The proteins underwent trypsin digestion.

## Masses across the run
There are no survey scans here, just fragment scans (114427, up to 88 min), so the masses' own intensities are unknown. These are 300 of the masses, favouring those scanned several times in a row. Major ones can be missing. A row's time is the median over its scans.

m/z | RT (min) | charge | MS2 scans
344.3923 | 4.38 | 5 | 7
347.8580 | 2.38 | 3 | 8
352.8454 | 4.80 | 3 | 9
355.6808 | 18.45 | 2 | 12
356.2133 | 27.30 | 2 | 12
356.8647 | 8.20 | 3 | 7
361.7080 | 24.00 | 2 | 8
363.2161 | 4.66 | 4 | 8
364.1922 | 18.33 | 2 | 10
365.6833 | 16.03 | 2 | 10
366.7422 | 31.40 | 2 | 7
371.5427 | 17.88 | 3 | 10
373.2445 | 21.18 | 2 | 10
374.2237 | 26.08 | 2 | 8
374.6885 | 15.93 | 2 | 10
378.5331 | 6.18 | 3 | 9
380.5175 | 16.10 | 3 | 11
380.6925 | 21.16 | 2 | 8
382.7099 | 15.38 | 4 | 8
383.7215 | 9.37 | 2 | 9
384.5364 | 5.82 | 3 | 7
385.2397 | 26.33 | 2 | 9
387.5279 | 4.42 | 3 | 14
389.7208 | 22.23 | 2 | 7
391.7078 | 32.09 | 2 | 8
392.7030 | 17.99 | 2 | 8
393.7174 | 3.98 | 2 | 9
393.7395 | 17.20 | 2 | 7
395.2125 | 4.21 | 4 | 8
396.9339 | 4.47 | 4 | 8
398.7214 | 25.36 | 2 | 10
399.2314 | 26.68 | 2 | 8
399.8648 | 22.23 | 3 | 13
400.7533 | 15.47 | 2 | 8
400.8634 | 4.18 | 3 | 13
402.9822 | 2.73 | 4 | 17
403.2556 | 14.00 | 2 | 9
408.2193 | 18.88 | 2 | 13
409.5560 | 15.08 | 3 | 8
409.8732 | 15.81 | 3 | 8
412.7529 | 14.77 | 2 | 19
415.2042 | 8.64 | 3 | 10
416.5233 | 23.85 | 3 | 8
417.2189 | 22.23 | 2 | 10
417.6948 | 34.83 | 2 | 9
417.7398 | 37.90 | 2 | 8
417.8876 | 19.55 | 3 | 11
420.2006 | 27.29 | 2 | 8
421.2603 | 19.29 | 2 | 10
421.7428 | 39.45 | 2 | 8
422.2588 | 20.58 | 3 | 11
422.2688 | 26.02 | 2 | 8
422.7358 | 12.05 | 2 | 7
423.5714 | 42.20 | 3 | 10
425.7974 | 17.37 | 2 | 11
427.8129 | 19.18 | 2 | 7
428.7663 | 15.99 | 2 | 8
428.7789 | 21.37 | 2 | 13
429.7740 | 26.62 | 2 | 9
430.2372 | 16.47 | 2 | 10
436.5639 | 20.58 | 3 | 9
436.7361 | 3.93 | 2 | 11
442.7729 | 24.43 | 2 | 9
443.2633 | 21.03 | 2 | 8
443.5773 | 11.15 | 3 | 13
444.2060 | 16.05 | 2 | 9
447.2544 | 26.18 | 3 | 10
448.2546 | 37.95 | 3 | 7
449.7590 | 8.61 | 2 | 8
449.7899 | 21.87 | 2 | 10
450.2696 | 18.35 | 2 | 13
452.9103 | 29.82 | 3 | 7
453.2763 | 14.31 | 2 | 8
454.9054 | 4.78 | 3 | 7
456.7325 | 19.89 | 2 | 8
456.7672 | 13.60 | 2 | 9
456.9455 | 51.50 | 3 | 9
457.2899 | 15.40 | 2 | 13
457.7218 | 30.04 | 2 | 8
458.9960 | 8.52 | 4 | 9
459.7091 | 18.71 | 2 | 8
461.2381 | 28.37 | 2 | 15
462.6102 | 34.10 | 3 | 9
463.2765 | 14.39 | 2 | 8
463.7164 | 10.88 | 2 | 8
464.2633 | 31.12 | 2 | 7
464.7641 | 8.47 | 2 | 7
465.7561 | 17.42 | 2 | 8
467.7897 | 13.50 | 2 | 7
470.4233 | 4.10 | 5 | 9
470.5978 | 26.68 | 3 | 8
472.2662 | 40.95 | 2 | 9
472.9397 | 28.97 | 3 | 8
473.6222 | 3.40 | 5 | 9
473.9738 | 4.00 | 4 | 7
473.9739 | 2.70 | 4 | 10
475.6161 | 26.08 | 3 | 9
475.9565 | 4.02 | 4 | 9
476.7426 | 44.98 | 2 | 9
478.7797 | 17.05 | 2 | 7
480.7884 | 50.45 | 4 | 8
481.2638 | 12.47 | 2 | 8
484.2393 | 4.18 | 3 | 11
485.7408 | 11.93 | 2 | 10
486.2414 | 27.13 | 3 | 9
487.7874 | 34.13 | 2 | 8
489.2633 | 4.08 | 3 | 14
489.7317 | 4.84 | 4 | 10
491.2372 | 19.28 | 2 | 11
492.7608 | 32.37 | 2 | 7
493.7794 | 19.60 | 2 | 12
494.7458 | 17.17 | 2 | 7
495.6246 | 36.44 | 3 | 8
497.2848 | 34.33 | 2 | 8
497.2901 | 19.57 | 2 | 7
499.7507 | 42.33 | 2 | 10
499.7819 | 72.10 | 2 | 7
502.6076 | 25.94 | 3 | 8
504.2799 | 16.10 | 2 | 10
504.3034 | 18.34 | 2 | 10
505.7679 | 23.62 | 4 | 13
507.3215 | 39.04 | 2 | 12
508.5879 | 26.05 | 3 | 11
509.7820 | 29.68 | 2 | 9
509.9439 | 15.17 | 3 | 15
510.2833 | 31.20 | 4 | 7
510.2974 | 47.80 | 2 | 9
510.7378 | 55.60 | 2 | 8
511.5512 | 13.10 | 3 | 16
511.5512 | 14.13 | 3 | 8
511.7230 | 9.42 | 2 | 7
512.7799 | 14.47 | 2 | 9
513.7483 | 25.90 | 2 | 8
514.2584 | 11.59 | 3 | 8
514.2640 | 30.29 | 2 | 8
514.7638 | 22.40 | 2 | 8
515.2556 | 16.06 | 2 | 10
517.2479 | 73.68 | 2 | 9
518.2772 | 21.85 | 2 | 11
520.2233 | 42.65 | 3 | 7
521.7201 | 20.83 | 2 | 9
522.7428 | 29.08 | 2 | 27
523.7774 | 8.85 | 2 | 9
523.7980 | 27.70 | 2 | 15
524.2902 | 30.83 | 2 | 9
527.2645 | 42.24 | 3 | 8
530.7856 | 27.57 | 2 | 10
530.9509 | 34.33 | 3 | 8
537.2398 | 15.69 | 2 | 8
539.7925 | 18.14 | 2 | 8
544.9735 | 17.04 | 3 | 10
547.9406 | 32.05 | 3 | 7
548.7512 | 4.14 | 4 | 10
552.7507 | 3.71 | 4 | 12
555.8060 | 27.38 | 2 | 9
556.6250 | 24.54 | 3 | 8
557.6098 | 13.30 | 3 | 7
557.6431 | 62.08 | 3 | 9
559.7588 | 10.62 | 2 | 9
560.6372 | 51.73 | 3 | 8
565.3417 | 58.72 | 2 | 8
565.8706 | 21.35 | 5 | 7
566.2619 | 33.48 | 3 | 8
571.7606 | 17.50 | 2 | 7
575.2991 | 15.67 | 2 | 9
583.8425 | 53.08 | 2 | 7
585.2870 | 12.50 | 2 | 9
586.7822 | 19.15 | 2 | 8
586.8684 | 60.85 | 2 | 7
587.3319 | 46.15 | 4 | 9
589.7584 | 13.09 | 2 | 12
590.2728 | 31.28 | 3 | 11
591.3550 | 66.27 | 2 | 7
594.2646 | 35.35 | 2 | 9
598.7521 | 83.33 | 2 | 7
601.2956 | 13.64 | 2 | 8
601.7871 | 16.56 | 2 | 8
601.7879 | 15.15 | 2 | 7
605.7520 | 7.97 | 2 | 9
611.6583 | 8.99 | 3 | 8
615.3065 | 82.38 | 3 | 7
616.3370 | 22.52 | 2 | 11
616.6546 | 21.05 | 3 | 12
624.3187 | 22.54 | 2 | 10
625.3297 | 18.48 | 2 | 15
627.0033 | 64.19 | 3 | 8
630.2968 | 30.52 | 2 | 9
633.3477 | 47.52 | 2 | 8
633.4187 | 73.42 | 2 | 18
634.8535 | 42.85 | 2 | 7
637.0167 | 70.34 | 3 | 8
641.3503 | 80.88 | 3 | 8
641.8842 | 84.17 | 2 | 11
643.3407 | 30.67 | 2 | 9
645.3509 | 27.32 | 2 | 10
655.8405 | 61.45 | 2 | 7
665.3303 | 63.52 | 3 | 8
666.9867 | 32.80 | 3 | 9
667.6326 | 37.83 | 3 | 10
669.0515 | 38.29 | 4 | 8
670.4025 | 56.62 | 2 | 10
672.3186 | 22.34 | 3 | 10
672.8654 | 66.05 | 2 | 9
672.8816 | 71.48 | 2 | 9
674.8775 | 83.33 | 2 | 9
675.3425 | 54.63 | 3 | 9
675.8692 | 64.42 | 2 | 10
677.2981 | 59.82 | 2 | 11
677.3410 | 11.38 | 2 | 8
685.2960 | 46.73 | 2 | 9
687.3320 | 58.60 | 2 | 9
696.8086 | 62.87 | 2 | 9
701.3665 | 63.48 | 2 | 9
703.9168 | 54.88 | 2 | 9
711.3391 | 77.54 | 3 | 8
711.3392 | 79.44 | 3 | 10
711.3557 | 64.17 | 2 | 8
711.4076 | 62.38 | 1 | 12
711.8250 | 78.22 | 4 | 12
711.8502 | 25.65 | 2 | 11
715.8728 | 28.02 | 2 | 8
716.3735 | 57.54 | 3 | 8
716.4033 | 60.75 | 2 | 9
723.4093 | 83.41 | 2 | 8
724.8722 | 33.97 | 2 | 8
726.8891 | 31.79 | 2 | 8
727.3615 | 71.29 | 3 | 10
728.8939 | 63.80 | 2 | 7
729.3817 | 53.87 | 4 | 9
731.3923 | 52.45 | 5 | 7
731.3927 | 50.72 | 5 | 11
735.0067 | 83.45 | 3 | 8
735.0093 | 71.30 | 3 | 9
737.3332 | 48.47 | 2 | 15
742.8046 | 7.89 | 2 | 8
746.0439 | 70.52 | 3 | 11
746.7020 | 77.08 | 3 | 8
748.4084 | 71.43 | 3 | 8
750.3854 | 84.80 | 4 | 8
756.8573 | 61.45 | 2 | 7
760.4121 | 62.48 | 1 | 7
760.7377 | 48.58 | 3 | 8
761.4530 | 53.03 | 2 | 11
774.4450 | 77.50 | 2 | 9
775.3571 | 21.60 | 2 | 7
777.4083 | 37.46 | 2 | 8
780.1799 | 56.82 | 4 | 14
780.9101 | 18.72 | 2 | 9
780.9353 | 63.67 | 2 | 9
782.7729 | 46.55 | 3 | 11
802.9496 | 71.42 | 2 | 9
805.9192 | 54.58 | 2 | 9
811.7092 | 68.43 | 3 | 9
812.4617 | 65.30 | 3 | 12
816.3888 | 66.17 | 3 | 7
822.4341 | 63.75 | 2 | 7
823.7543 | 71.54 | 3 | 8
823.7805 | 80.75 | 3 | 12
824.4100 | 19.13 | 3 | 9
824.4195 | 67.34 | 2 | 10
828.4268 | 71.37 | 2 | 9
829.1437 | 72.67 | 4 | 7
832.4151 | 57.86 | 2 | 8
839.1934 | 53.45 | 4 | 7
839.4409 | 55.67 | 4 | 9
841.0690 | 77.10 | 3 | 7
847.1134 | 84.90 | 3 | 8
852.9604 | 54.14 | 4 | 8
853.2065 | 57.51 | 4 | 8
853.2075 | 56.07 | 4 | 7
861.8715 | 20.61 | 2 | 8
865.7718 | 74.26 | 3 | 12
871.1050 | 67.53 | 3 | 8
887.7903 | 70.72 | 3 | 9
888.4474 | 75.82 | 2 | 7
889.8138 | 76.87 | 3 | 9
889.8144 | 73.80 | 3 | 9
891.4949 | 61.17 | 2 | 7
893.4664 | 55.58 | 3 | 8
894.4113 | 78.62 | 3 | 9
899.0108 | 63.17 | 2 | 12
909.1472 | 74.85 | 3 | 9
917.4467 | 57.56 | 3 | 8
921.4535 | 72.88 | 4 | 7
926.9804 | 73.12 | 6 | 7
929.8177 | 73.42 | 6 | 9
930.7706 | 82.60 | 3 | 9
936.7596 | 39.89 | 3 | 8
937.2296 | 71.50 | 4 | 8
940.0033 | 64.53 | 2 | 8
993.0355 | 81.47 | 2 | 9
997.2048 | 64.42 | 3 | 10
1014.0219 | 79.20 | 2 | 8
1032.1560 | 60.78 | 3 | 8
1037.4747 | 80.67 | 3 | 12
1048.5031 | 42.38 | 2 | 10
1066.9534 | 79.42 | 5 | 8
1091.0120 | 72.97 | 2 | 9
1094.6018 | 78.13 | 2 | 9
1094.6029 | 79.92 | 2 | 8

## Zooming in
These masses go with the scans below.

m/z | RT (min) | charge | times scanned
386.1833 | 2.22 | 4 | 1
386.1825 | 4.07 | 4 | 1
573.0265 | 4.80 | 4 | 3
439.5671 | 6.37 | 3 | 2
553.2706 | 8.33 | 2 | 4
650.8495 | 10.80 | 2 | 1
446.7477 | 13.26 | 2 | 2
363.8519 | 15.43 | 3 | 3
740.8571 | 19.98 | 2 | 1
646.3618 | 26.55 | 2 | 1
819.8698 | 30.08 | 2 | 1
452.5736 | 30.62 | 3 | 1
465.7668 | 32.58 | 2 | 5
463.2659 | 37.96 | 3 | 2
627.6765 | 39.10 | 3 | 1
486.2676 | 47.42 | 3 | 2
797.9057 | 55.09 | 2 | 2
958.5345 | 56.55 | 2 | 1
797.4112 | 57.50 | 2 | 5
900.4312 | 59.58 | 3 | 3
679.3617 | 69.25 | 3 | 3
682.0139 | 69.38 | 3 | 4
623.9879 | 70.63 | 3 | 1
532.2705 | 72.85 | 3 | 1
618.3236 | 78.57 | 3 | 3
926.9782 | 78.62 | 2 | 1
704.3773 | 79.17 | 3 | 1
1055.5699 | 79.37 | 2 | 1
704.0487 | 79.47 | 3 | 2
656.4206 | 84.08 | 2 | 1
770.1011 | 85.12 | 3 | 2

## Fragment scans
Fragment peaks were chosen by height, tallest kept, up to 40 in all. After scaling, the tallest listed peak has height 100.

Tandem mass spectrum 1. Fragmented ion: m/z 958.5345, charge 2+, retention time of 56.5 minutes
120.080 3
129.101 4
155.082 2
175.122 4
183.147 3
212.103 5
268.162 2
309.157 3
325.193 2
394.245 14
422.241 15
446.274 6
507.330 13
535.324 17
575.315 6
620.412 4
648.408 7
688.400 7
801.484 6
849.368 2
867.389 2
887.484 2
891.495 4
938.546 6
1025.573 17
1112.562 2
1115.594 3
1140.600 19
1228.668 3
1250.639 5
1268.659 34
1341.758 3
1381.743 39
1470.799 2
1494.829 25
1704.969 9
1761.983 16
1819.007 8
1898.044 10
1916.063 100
First choice: PGGPILLQDSHLIESLAR 0.99
Assignments: 155.082 (b2); 175.122 (y1); 212.103 (b3); 309.157 (b4); 394.245 (a5); 422.241 (b5); 446.274 (y4); 507.330 (a6); 535.324 (b6); 575.315 (y5); 620.412 (a7); 648.408 (b7); 688.400 (y6); 801.484 (y7); 891.495 (b9); 938.546 (y8); 1025.573 (y9); 1115.594 (b11); 1140.600 (y10); 1228.668 (b12); 1250.639 (y11-H2O); 1268.659 (y11); 1341.758 (b13); 1381.743 (y12); 1470.799 (b14); 1494.829 (y13); 1704.969 (y15); 1761.983 (y16); 1819.007 (y17); 1916.063 (precursor)

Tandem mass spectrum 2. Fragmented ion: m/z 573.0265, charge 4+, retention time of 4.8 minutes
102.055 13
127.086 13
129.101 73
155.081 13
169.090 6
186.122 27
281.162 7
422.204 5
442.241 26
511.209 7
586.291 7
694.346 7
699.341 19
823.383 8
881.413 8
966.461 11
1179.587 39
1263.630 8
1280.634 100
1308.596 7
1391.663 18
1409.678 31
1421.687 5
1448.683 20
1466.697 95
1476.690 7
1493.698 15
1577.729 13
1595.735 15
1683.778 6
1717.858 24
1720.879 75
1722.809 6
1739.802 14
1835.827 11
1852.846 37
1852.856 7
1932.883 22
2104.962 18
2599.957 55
First choice: not identified

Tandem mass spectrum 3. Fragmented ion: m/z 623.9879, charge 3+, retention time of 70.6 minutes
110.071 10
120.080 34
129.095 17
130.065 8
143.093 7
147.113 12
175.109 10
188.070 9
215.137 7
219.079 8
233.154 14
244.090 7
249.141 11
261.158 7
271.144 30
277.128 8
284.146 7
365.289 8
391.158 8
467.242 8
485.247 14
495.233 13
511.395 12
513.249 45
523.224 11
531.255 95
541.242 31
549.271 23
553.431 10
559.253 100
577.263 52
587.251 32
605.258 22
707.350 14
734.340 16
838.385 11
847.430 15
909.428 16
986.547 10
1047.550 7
First choice: M[+15.9949]GVPIYGILAMTATATDK via the M+1 peak 0.50 / MGVP[+15.9949]IYGILAMTATATDK via the M+1 peak 0.35
The peaks do not settle the modification site.
Assignments (first sequence): 147.113 (y1); 707.350 (y7); 734.340 (b7); 838.385 (y8); 847.430 (b8); 909.428 (y9)

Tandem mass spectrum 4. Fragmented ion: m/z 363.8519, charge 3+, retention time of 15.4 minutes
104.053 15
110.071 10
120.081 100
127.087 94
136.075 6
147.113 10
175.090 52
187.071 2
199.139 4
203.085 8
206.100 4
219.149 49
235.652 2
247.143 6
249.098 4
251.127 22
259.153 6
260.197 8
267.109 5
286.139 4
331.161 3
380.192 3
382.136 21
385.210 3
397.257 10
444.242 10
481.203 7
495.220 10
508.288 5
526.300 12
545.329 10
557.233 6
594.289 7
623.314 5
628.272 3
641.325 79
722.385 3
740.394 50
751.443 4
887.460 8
First choice: AMFVDEHLK 0.99
Assignments: 104.053 (immonium M); 110.071 (immonium H); 120.081 (immonium F); 147.113 (y1); 175.090 (a2); 203.085 (b2); 219.149 (int(FV-CO)); 247.143 (int(FV)); 249.098 (int(EH-H2O)); 260.197 (y2); 267.109 (int(EH)); 380.192 (int(EHL)); 382.136 (int(DEH)); 397.257 (y3); 481.203 (int(VDEH)); 495.220 (int(DEHL)); 508.288 (y4-H2O); 526.300 (y4); 623.314 (y5-H2O); 641.325 (y5); 722.385 (y6-H2O); 740.394 (y6); 887.460 (y7)

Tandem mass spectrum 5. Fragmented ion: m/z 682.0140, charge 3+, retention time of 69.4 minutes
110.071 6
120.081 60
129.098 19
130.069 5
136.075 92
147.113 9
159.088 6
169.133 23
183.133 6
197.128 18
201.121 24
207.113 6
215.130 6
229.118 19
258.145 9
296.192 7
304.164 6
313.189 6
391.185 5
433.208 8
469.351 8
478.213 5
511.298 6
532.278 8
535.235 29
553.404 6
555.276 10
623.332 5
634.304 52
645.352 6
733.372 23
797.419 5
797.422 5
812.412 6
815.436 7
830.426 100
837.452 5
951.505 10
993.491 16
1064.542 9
First choice: VEFGVLTSFAYPVVGSDEK 0.99
Assignments: 120.081 (immonium F); 130.069 (y2-NH3++); 136.075 (immonium Y); 147.113 (y1); 169.133 (int(PV-CO)); 197.128 (int(PV)); 201.121 (a2); 229.118 (b2); 258.145 (y2-H2O); 304.164 (int(FGV)); 391.185 (y3); 433.208 (b4); 478.213 (y4); 532.278 (b5); 535.235 (y5); 555.276 (int(PVVGSD)); 634.304 (y6); 733.372 (y7); 797.419 (y15-H2O++); 812.412 (y8-H2O); 815.436 (b8-H2O); 830.426 (y8); 993.491 (y9)

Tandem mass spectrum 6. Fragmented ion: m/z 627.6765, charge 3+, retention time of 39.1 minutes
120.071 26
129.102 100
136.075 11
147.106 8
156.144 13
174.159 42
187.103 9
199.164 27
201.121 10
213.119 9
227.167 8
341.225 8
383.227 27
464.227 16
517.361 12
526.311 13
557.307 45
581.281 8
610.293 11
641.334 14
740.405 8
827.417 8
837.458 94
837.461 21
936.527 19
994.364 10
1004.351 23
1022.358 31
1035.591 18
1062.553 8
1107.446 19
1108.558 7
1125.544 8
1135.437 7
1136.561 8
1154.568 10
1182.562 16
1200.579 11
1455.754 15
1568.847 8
First choice: LLDTDTSVVVPVDTHIR via the M+1 peak 0.99
Assignments: 526.311 (y4); 641.334 (y5); 740.405 (y6); 827.417 (y15++); 837.458 (y7); 936.527 (y8); 1035.591 (y9); 1455.754 (b14)

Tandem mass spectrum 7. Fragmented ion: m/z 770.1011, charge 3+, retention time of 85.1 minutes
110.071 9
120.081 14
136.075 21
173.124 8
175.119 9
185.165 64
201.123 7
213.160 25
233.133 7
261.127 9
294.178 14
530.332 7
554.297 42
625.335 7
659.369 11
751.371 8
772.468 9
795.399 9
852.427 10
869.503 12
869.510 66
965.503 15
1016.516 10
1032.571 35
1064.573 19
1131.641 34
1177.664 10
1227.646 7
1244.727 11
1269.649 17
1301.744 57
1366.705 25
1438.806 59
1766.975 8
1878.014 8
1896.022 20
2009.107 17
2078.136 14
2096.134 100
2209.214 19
First choice: VLSLENTLHGIVYPLEELIR 0.99
Assignments: 110.071 (immonium H); 136.075 (immonium Y); 175.119 (y1); 185.165 (a2); 201.123 (int(LS)); 213.160 (b2); 530.332 (y4); 659.369 (y5); 869.510 (y7); 1032.571 (y8); 1064.573 (b10); 1131.641 (y9); 1177.664 (b11); 1244.727 (y10); 1301.744 (y11); 1438.806 (y12); 1766.975 (y15); 1878.014 (y16-H2O); 1896.022 (y16); 2009.107 (y17); 2078.136 (y18-H2O); 2096.134 (y18); 2209.214 (y19)

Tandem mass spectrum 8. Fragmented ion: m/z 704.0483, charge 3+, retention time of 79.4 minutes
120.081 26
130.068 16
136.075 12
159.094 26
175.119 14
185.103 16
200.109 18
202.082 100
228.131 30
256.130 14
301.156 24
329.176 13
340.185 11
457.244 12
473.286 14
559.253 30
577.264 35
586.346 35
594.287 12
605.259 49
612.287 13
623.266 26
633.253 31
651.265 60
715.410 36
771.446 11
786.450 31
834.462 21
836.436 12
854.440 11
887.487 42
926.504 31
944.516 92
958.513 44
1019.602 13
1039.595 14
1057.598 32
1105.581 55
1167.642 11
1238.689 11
First choice: INTPELWAQLGTAELNALR 0.99
Assignments: 159.094 (immonium W); 175.119 (y1); 228.131 (b2); 329.176 (b3); 340.185 (int(PEL)); 473.286 (y4); 715.410 (y6); 786.450 (y7); 836.436 (b7-H2O); 854.440 (b7); 887.487 (y8); 926.504 (y9-H2O); 944.516 (y9); 1039.595 (y10-H2O); 1057.598 (y10); 1167.642 (y11-H2O); 1238.689 (y12-H2O)

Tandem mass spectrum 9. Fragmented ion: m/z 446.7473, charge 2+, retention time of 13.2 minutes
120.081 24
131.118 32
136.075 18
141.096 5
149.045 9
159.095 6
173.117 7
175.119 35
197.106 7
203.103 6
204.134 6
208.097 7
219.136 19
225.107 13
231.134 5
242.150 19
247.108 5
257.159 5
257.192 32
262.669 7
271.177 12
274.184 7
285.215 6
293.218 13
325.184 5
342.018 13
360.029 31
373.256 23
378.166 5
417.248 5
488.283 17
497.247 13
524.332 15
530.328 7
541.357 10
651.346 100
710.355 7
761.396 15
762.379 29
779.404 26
First choice: LQYDVVR 0.99
Assignments: 136.075 (immonium Y); 175.119 (y1); 242.150 (b2); 257.159 (y2-NH3); 274.184 (y2); 373.256 (y3); 378.166 (int(YDV)); 488.283 (y4); 651.346 (y5); 761.396 (y6-H2O); 762.379 (y6-NH3); 779.404 (y6)

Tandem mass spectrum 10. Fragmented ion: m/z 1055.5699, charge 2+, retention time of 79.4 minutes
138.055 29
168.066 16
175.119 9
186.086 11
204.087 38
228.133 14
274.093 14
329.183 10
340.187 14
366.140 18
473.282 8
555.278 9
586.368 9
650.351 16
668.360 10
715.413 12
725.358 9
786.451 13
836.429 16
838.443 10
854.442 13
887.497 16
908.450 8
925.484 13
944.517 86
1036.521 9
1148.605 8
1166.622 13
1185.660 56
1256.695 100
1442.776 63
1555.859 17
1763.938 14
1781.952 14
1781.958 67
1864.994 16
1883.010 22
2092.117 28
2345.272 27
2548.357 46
Same neutral mass as scan 8, at another charge and at about the same time. Shared peaks include scan 8's b3, b7, y1, y4, y6, y7, y8 and y9.
First choice: INTPELWAQLGTAELNALR 0.99
Assignments: 175.119 (y1); 186.086 (int(NA)); 228.133 (b2); 329.183 (b3); 340.187 (int(PEL)); 473.282 (y4); 555.278 (b5); 586.368 (y5); 650.351 (b6-H2O); 668.360 (b6); 715.413 (y6); 725.358 (int(PELWAQ)); 786.451 (y7); 836.429 (b7-H2O); 854.442 (b7); 887.497 (y8); 908.450 (b8-NH3); 925.484 (b8); 944.517 (y9); 1036.521 (b9-NH3); 1148.605 (b10-H2O); 1166.622 (b10); 1185.660 (y11); 1256.695 (y12); 1442.776 (y13); 1555.859 (y14); 1763.938 (y16-H2O); 1781.952 (y16); 1864.994 (y17-H2O); 1883.010 (y17)

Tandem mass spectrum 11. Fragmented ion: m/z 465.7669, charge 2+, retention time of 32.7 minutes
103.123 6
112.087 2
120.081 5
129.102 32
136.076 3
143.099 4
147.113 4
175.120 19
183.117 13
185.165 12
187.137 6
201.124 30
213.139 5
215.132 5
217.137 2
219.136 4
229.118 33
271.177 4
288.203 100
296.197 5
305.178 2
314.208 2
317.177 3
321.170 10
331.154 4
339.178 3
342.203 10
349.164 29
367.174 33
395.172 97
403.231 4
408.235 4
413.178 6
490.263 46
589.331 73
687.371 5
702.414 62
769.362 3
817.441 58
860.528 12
First choice: LDIVSDIR 0.99
Assignments: 112.087 (immonium R-NH3); 175.120 (y1); 201.124 (a2); 229.118 (b2); 271.177 (y2-NH3); 288.203 (y2); 314.208 (a3); 342.203 (b3); 403.231 (y3); 490.263 (y4); 589.331 (y5); 702.414 (y6); 817.441 (y7)

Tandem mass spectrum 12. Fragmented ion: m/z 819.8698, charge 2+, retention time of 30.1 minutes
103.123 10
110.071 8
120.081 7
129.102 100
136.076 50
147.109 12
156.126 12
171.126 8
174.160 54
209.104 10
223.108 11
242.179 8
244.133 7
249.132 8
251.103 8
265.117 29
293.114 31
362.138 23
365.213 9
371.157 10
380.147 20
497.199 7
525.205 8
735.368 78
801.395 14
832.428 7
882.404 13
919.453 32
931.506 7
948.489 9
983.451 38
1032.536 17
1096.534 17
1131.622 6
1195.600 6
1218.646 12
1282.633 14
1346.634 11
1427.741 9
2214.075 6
First choice: YESYITM[+15.9949]PSADFAK 0.99
Assignments: 120.081 (immonium F); 129.102 (y1-H2O); 136.076 (immonium Y); 223.108 (int(SY-CO)); 251.103 (int(SY)); 265.117 (a2); 293.114 (b2); 362.138 (b3-H2O); 371.157 (int(PSAD)); 380.147 (b3); 735.368 (y7); 882.404 (y8); 919.453 (y9-CH4SO); 983.451 (y9); 1032.536 (y10-CH4SO); 1096.534 (y10); 1195.600 (y11-CH4SO); 1282.633 (y12-CH4SO); 1346.634 (y12)

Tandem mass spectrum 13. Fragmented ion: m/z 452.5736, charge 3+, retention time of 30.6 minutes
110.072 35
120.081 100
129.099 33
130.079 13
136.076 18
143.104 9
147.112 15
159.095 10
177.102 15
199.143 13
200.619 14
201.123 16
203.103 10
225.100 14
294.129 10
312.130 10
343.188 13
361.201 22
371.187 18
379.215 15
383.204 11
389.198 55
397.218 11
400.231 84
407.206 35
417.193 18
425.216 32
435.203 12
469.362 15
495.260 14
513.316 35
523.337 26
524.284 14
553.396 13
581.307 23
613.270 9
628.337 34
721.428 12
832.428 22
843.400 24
First choice: HSSIVGFDLPQR 0.99
Assignments: 110.072 (immonium H); 120.081 (immonium F); 200.619 (y3++); 201.123 (int(SI)); 225.100 (b2); 312.130 (b3); 383.204 (y3-NH3); 397.218 (a4); 400.231 (y3); 407.206 (b4-H2O); 425.216 (b4); 513.316 (y4); 524.284 (b5); 581.307 (b6); 628.337 (y5); 832.428 (y7); 843.400 (b8)

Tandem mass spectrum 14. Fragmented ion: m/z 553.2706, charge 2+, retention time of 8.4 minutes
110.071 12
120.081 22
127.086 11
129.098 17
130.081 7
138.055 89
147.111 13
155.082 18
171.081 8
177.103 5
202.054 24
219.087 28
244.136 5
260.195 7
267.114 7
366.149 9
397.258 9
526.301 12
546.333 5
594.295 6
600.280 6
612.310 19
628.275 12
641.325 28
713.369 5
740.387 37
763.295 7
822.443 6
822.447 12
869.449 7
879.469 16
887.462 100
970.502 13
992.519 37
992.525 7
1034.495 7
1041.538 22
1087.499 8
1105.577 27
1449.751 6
Compared with scan 4, this peptide measures about 15.99 Da heavier. The peaks in common include that scan's y1, y2, y3, y4, y5, y6 and y7.
First choice: AM[+15.9949]FVDEHLK 0.99
Assignments: 110.071 (immonium H); 120.081 (immonium F); 147.111 (y1); 155.082 (b2-CH4SO); 260.195 (y2); 366.149 (b3); 397.258 (y3); 526.301 (y4); 641.325 (y5); 740.387 (y6); 869.449 (y7-H2O); 887.462 (y7); 970.502 (y8-CH4SO); 1034.495 (y8)

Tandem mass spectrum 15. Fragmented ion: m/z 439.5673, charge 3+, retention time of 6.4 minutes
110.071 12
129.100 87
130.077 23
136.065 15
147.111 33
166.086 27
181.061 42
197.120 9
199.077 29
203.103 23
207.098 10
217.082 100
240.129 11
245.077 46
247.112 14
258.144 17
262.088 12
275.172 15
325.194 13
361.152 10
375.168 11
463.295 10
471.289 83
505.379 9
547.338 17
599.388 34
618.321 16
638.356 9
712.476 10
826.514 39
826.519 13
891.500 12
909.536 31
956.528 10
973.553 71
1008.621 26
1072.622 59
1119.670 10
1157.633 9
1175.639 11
First choice: DEVM[+15.9949]NIKPVQK 0.99
Assignments: 147.111 (y1); 217.082 (a2); 245.077 (b2); 247.112 (int(VM[+15.9949])); 258.144 (y2-NH3); 262.088 (int(M[+15.9949]N)); 275.172 (y2); 361.152 (int(VM[+15.9949]N)); 375.168 (int(M[+15.9949]NI)); 471.289 (y4); 599.388 (y5); 712.476 (y6); 826.514 (y7); 956.528 (y8-NH3); 973.553 (y8); 1008.621 (y9-CH4SO); 1072.622 (y9)

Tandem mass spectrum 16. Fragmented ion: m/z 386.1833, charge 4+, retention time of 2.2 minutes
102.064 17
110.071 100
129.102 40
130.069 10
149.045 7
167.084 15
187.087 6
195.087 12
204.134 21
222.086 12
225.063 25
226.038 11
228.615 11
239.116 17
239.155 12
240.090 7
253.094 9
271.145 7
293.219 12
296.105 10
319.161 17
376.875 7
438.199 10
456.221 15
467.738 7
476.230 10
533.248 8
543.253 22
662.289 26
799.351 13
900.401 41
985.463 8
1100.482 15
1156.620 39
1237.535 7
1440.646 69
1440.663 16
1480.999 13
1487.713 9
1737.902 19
First choice: THGRFDGEVSHDGK 0.99
Assignments: 110.071 (immonium H); 129.102 (y1-H2O); 204.134 (y2); 228.615 (y4++); 239.116 (b2); 319.161 (y3); 456.221 (y4); 476.230 (int(GRFD)); 543.253 (y5); 900.401 (b8); 1440.663 (y13)

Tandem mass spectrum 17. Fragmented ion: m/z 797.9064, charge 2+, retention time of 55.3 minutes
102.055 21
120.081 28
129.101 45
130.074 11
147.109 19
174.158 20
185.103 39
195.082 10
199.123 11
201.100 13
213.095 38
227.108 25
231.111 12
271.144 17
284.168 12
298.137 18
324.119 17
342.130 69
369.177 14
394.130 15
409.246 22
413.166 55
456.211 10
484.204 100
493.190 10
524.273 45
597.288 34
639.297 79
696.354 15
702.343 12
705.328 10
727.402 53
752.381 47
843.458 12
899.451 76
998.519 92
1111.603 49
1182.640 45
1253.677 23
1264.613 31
First choice: DPEAAIVFIN[+0.9840]DYVK 0.99
Assignments: 102.055 (immonium E); 120.081 (immonium F); 129.101 (y1-H2O); 324.119 (b3-H2O); 342.130 (b3); 369.177 (int(PEAA)); 409.246 (y3); 413.166 (b4); 456.211 (a5); 484.204 (b5); 493.190 (int(N[+0.9840]DYV)); 524.273 (y4); 597.288 (b6); 639.297 (y5); 696.354 (b7); 752.381 (y6); 899.451 (y7); 998.519 (y8); 1111.603 (y9); 1182.640 (y10); 1253.677 (y11)

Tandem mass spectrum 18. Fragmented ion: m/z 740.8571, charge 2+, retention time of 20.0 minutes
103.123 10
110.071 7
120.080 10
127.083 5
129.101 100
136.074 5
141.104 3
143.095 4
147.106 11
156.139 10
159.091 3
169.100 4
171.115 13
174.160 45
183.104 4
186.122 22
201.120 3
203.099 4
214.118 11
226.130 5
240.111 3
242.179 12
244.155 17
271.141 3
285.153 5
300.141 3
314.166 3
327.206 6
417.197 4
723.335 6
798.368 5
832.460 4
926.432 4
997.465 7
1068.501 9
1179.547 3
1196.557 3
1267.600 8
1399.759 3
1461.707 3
First choice: NVAQAAQFEYDPK 0.99
Assignments: 120.080 (immonium F); 129.101 (y1-H2O); 136.074 (immonium Y); 186.122 (a2); 214.118 (b2); 271.141 (int(AQA)); 285.153 (b3); 798.368 (y6); 926.432 (y7); 997.465 (y8); 1068.501 (y9); 1179.547 (y10-NH3); 1196.557 (y10); 1267.600 (y11)

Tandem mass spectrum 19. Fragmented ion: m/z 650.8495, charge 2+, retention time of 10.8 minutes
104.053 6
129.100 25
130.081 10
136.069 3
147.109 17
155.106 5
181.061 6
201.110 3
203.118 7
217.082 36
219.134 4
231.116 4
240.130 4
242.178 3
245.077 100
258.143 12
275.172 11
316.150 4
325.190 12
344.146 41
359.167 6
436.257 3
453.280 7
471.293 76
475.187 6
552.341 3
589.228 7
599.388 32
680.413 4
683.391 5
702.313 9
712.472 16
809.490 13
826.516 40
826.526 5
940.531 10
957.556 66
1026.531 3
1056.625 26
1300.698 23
Relative to scan 15, the neutral mass is about 16.00 Da lighter. Shared peaks include that scan's b2, y2, y4, y5, y6 and y7. Shifted by that mass: that scan's y8 to 957.556, y9 to 1056.625.
First choice: DEVMNIKPVQK 0.99
Assignments: 104.053 (immonium M); 217.082 (a2); 231.116 (int(VM)); 245.077 (b2); 258.143 (y2-NH3); 275.172 (y2); 316.150 (a3); 325.190 (int(PVQ)); 344.146 (b3); 453.280 (y4-H2O); 471.293 (y4); 475.187 (b4); 589.228 (b5); 599.388 (y5); 702.313 (b6); 712.472 (y6); 809.490 (y7-NH3); 826.516 (y7); 940.531 (y8-NH3); 957.556 (y8); 1026.531 (b9); 1056.625 (y9); 1300.698 (precursor)

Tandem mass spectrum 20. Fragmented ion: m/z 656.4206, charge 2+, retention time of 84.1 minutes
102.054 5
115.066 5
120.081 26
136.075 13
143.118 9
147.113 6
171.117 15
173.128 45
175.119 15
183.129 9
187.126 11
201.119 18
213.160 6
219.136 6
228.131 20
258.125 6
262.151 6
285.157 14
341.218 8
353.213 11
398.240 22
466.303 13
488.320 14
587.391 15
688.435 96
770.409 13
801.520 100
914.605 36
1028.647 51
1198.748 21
First choice: IGLNLITVLISR 0.99
Assignments: 143.118 (a2); 175.119 (y1); 213.160 (int(VL)); 262.151 (y2); 285.157 (int(GLN)); 341.218 (int(LNL)); 398.240 (b4); 488.320 (y4); 587.391 (y5); 688.435 (y6); 801.520 (y7); 914.605 (y8); 1028.647 (y9); 1198.748 (y11)

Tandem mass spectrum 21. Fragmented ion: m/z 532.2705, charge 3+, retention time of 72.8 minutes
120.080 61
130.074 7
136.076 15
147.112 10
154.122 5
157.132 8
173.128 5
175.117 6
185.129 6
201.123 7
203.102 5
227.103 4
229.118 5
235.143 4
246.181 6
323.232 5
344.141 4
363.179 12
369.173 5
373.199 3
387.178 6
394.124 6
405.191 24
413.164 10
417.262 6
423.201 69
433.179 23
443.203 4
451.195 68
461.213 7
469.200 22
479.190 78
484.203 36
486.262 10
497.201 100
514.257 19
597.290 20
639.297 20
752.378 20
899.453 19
The same neutral mass as scan 17, in a different charge state, but 18 min later. Recurring here: scan 17's b4, b5, b6, y5, y6 and y7.
First choice: DPEAAIVFIN[+0.9840]DYVK 0.95
Assignments: 120.080 (immonium F); 136.076 (immonium Y); 147.112 (y1); 246.181 (y2); 369.173 (int(PEAA)); 394.124 (int(N[+0.9840]DY)); 413.164 (b4); 484.203 (b5); 597.290 (b6); 639.297 (y5); 752.378 (y6); 899.453 (y7)

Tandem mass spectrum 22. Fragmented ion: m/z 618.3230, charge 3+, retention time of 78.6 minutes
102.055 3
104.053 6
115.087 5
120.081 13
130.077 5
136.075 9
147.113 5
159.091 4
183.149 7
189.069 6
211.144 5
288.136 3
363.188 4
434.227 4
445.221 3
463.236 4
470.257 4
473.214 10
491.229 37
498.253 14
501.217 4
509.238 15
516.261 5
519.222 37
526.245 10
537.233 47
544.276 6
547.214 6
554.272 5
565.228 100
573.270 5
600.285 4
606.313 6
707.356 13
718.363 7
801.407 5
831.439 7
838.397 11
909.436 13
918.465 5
First choice: MGVPIYGILAMTATATDK 0.99
Assignments: 104.053 (immonium M); 136.075 (immonium Y); 147.113 (y1); 189.069 (b2); 288.136 (b3); 363.188 (y3); 434.227 (y4); 606.313 (y6); 707.356 (y7); 718.363 (b7); 831.439 (b8); 838.397 (y8); 909.436 (y9)

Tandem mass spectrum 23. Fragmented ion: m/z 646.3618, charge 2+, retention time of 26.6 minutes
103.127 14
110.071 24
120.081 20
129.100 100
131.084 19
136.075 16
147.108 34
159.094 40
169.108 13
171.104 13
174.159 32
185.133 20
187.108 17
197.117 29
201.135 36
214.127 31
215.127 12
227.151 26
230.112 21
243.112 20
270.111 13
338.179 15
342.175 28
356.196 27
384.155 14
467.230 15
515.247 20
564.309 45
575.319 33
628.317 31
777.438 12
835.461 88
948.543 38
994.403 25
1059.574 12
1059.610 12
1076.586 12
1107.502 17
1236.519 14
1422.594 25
First choice: unassigned

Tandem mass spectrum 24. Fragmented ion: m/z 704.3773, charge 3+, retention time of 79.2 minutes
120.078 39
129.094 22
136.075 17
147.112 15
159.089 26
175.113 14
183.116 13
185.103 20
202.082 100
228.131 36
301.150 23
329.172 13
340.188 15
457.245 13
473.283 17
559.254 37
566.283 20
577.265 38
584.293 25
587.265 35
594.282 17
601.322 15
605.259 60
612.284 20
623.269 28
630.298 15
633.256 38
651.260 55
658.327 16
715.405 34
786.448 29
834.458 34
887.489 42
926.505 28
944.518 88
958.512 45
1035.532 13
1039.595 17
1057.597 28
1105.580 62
First choice: INTPELWAQ[+0.9840]LGTAELNALR 0.35 / INTPELWAQLGTAELNALR via the M+1 peak 0.30 / IN[+0.9840]TPELWAQLGTAELNALR 0.20
A deamidated peptide is hard to tell from a heavier isotope of the unmodified one.
Assignments (first sequence): 228.131 (b2); 340.188 (int(PEL)); 473.283 (y4); 715.405 (y6); 786.448 (y7); 834.458 (y15-H2O++); 887.489 (y8); 926.505 (y9-H2O); 944.518 (y9); 1039.595 (y10-H2O); 1057.597 (y10)

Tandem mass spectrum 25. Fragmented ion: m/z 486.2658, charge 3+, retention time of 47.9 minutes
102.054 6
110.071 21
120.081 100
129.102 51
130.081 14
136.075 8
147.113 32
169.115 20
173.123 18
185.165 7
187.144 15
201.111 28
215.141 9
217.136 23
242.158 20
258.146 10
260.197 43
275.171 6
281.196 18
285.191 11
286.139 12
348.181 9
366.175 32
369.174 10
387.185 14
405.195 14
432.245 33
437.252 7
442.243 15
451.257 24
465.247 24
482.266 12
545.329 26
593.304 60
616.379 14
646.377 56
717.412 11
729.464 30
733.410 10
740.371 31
First choice: DLHVQFATLGDLK 0.99
Assignments: 110.071 (immonium H); 120.081 (immonium F); 129.102 (y1-H2O); 147.113 (y1); 187.144 (int(TL-CO)); 215.141 (int(TL)); 260.197 (y2); 286.139 (int(LGD)); 366.175 (b3); 387.185 (int(TLGD)); 432.245 (y4); 437.252 (a4); 465.247 (b4); 545.329 (y5); 593.304 (b5); 646.377 (y6); 717.412 (y7); 740.371 (b6)

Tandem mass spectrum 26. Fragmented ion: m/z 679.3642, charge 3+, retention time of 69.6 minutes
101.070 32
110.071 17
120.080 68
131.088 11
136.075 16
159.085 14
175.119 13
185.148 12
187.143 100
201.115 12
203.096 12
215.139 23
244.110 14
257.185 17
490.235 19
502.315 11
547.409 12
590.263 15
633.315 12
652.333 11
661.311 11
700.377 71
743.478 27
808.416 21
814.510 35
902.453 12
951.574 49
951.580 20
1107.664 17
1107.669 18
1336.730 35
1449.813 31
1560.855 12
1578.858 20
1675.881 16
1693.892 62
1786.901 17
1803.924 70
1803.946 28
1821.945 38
First choice: TLQDELNDGVHALQLITR 0.99
Assignments: 101.070 (immonium Q); 110.071 (immonium H); 175.119 (y1); 187.143 (a2); 215.139 (b2); 743.478 (y6); 814.510 (y7); 951.574 (y8); 1107.664 (y10); 1336.730 (y12); 1449.813 (y13); 1560.855 (y14-H2O); 1578.858 (y14); 1675.881 (y15-H2O); 1693.892 (y15); 1803.946 (y16-H2O); 1821.945 (y16)

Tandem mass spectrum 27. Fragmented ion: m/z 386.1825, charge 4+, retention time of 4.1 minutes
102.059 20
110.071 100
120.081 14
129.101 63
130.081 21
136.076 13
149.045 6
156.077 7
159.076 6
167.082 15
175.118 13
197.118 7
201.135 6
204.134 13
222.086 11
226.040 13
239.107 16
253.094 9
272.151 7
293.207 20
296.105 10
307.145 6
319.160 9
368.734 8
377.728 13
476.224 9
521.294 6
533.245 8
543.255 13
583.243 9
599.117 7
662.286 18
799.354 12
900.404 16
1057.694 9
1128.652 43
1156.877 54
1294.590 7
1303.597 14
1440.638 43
Same precursor as scan 16, but 2 min later. The peaks in common include scan 16's b8, y2, y3, y5 and y13.
First choice: THGRFDGEVSHDGK 0.90
Assignments: 110.071 (immonium H); 120.081 (immonium F); 129.101 (y1-H2O); 204.134 (y2); 319.160 (y3); 476.224 (int(GRFD)); 543.255 (y5); 900.404 (b8); 1303.597 (y12); 1440.638 (y13)

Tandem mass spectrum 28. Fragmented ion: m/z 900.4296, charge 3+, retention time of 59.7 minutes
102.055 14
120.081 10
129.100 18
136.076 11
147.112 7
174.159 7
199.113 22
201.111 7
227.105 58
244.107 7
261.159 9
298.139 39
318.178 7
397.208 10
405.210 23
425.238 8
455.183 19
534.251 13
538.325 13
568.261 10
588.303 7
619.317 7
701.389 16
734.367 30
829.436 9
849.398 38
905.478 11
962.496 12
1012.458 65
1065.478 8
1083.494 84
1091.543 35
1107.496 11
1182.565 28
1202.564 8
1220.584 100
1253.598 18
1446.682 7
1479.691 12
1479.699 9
First choice: IPVVEYFGGEEPEAVAYDSLESGNK 0.99
Assignments: 102.055 (immonium E); 120.081 (immonium F); 136.076 (immonium Y); 147.112 (y1); 227.105 (int(EP)); 261.159 (y2); 298.139 (int(PEA)); 318.178 (y3); 397.208 (int(PEAV)); 405.210 (y4); 425.238 (int(PVVE)); 534.251 (y5); 538.325 (b5); 588.303 (int(PVVEY)); 701.389 (b6); 734.367 (y7); 849.398 (y8); 905.478 (b8); 962.496 (b9); 1012.458 (y9); 1065.478 (y10-H2O); 1083.494 (y10); 1091.543 (b10); 1182.565 (y11); 1202.564 (b11-H2O); 1220.584 (b11); 1253.598 (y12); 1446.682 (b13); 1479.699 (y14)

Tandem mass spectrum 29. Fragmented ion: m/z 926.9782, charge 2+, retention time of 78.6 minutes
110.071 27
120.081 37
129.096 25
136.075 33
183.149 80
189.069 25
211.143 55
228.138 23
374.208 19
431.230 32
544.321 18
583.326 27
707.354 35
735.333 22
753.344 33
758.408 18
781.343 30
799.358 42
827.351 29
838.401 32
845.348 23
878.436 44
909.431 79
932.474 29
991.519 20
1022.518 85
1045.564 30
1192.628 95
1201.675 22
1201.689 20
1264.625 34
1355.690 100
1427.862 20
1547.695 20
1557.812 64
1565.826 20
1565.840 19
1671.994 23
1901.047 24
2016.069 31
The same neutral mass as scan 22, at another charge and at about the same time. The peaks in common include that scan's b2, y7, y8 and y9.
First choice: MGVPIYGILAMTATATDK 0.90
Assignments: 136.075 (immonium Y); 189.069 (b2); 374.208 (int(PIY)); 431.230 (int(PIYG)); 707.354 (y7); 838.401 (y8); 909.431 (y9); 1022.518 (y10); 1192.628 (y12); 1355.690 (y13); 1565.826 (y15)

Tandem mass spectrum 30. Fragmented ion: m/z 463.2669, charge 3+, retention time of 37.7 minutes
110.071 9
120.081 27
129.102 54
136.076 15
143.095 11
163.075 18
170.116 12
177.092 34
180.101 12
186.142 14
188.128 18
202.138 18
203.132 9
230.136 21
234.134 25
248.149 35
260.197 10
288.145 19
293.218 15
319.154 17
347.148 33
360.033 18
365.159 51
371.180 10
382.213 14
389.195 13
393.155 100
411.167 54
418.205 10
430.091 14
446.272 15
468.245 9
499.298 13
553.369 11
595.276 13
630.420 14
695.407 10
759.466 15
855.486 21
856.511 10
First choice: SKDSIPEALSVLK via the M+1 peak 0.80
Assignments: 129.102 (y1-H2O); 260.197 (y2); 630.420 (y6); 759.466 (y7); 856.511 (y8)

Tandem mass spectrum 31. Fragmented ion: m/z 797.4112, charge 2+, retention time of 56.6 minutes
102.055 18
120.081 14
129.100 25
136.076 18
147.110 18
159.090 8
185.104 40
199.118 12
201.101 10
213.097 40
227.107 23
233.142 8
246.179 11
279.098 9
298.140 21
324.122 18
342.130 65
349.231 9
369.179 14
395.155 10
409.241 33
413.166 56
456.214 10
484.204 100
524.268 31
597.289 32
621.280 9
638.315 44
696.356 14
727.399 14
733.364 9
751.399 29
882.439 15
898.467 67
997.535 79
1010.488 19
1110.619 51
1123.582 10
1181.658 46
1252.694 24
Against scan 21, the neutral mass is about 0.98 Da lighter. Shared peaks include that scan's b4, b5, b6, y1 and y2. Shifted by that mass: scan 21's y5 to 638.315, y6 to 751.399, y7 to 898.467.
First choice: DPEAAIVFINDYVK 0.99
Assignments: 102.055 (immonium E); 120.081 (immonium F); 136.076 (immonium Y); 147.110 (y1); 246.179 (y2); 279.098 (int(DY)); 298.140 (int(PEA)); 324.122 (b3-H2O); 342.130 (b3); 369.179 (int(PEAA)); 395.155 (b4-H2O); 409.241 (y3); 413.166 (b4); 484.204 (b5); 524.268 (y4); 597.289 (b6); 638.315 (y5); 696.356 (b7); 751.399 (y6); 898.467 (y7); 997.535 (y8); 1110.619 (y9); 1181.658 (y10); 1252.694 (y11)

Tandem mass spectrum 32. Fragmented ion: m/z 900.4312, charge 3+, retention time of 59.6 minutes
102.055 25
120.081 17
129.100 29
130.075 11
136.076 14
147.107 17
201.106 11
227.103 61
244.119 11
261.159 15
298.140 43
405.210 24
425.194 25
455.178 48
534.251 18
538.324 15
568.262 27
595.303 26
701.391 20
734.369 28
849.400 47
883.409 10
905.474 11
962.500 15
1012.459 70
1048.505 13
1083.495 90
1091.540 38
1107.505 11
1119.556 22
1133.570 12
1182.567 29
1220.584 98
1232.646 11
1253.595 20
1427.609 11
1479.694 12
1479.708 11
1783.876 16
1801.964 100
Same precursor as scan 28 and at about the same time. Recurring here: scan 28's y5, y7, y8, y9, y10, y11, y12 and y14.
First choice: IPVVEYFGGEEPEAVAYDSLESGNK 0.99
Assignments: 102.055 (immonium E); 120.081 (immonium F); 136.076 (immonium Y); 227.103 (int(EP)); 261.159 (y2); 298.140 (int(PEA)); 405.210 (y4); 534.251 (y5); 538.324 (b5); 701.391 (b6); 734.369 (y7); 849.400 (y8); 905.474 (b8); 962.500 (b9); 1012.459 (y9); 1083.495 (y10); 1091.540 (b10); 1182.567 (y11); 1220.584 (b11); 1253.595 (y12); 1479.694 (y14)

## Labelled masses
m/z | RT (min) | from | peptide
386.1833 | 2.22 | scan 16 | THGRFDGEVSHDGK
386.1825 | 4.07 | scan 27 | THGRFDGEVSHDGK
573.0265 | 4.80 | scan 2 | no label
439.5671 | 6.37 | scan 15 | DEVM[+15.9949]NIKPVQK
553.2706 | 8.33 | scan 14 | AM[+15.9949]FVDEHLK
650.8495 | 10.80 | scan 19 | DEVMNIKPVQK
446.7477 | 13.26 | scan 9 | LQYDVVR
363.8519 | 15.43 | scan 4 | AMFVDEHLK
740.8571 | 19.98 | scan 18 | NVAQAAQFEYDPK
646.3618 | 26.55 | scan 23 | no label
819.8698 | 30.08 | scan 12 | YESYITM[+15.9949]PSADFAK
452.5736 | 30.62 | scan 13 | HSSIVGFDLPQR
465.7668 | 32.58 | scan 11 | LDIVSDIR
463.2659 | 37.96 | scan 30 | SKDSIPEALSVLK via the M+1 peak (uncertain)
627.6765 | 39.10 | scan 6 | LLDTDTSVVVPVDTHIR via the M+1 peak
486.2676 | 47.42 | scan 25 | DLHVQFATLGDLK
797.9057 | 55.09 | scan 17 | DPEAAIVFIN[+0.9840]DYVK
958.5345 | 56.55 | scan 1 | PGGPILLQDSHLIESLAR
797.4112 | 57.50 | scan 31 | DPEAAIVFINDYVK
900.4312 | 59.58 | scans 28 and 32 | IPVVEYFGGEEPEAVAYDSLESGNK
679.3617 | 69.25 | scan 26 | TLQDELNDGVHALQLITR
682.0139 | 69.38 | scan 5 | VEFGVLTSFAYPVVGSDEK
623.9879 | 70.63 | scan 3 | M[+15.9949]GVPIYGILAMTATATDK via the M+1 peak (site uncertain)
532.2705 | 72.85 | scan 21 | DPEAAIVFIN[+0.9840]DYVK
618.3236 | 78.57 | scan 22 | MGVPIYGILAMTATATDK
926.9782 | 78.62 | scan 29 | MGVPIYGILAMTATATDK
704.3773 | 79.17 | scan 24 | INTPELWAQ[+0.9840]LGTAELNALR (uncertain)
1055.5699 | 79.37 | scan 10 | INTPELWAQLGTAELNALR
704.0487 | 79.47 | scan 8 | INTPELWAQLGTAELNALR
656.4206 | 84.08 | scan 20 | IGLNLITVLISR
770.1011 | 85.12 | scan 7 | VLSLENTLHGIVYPLEELIR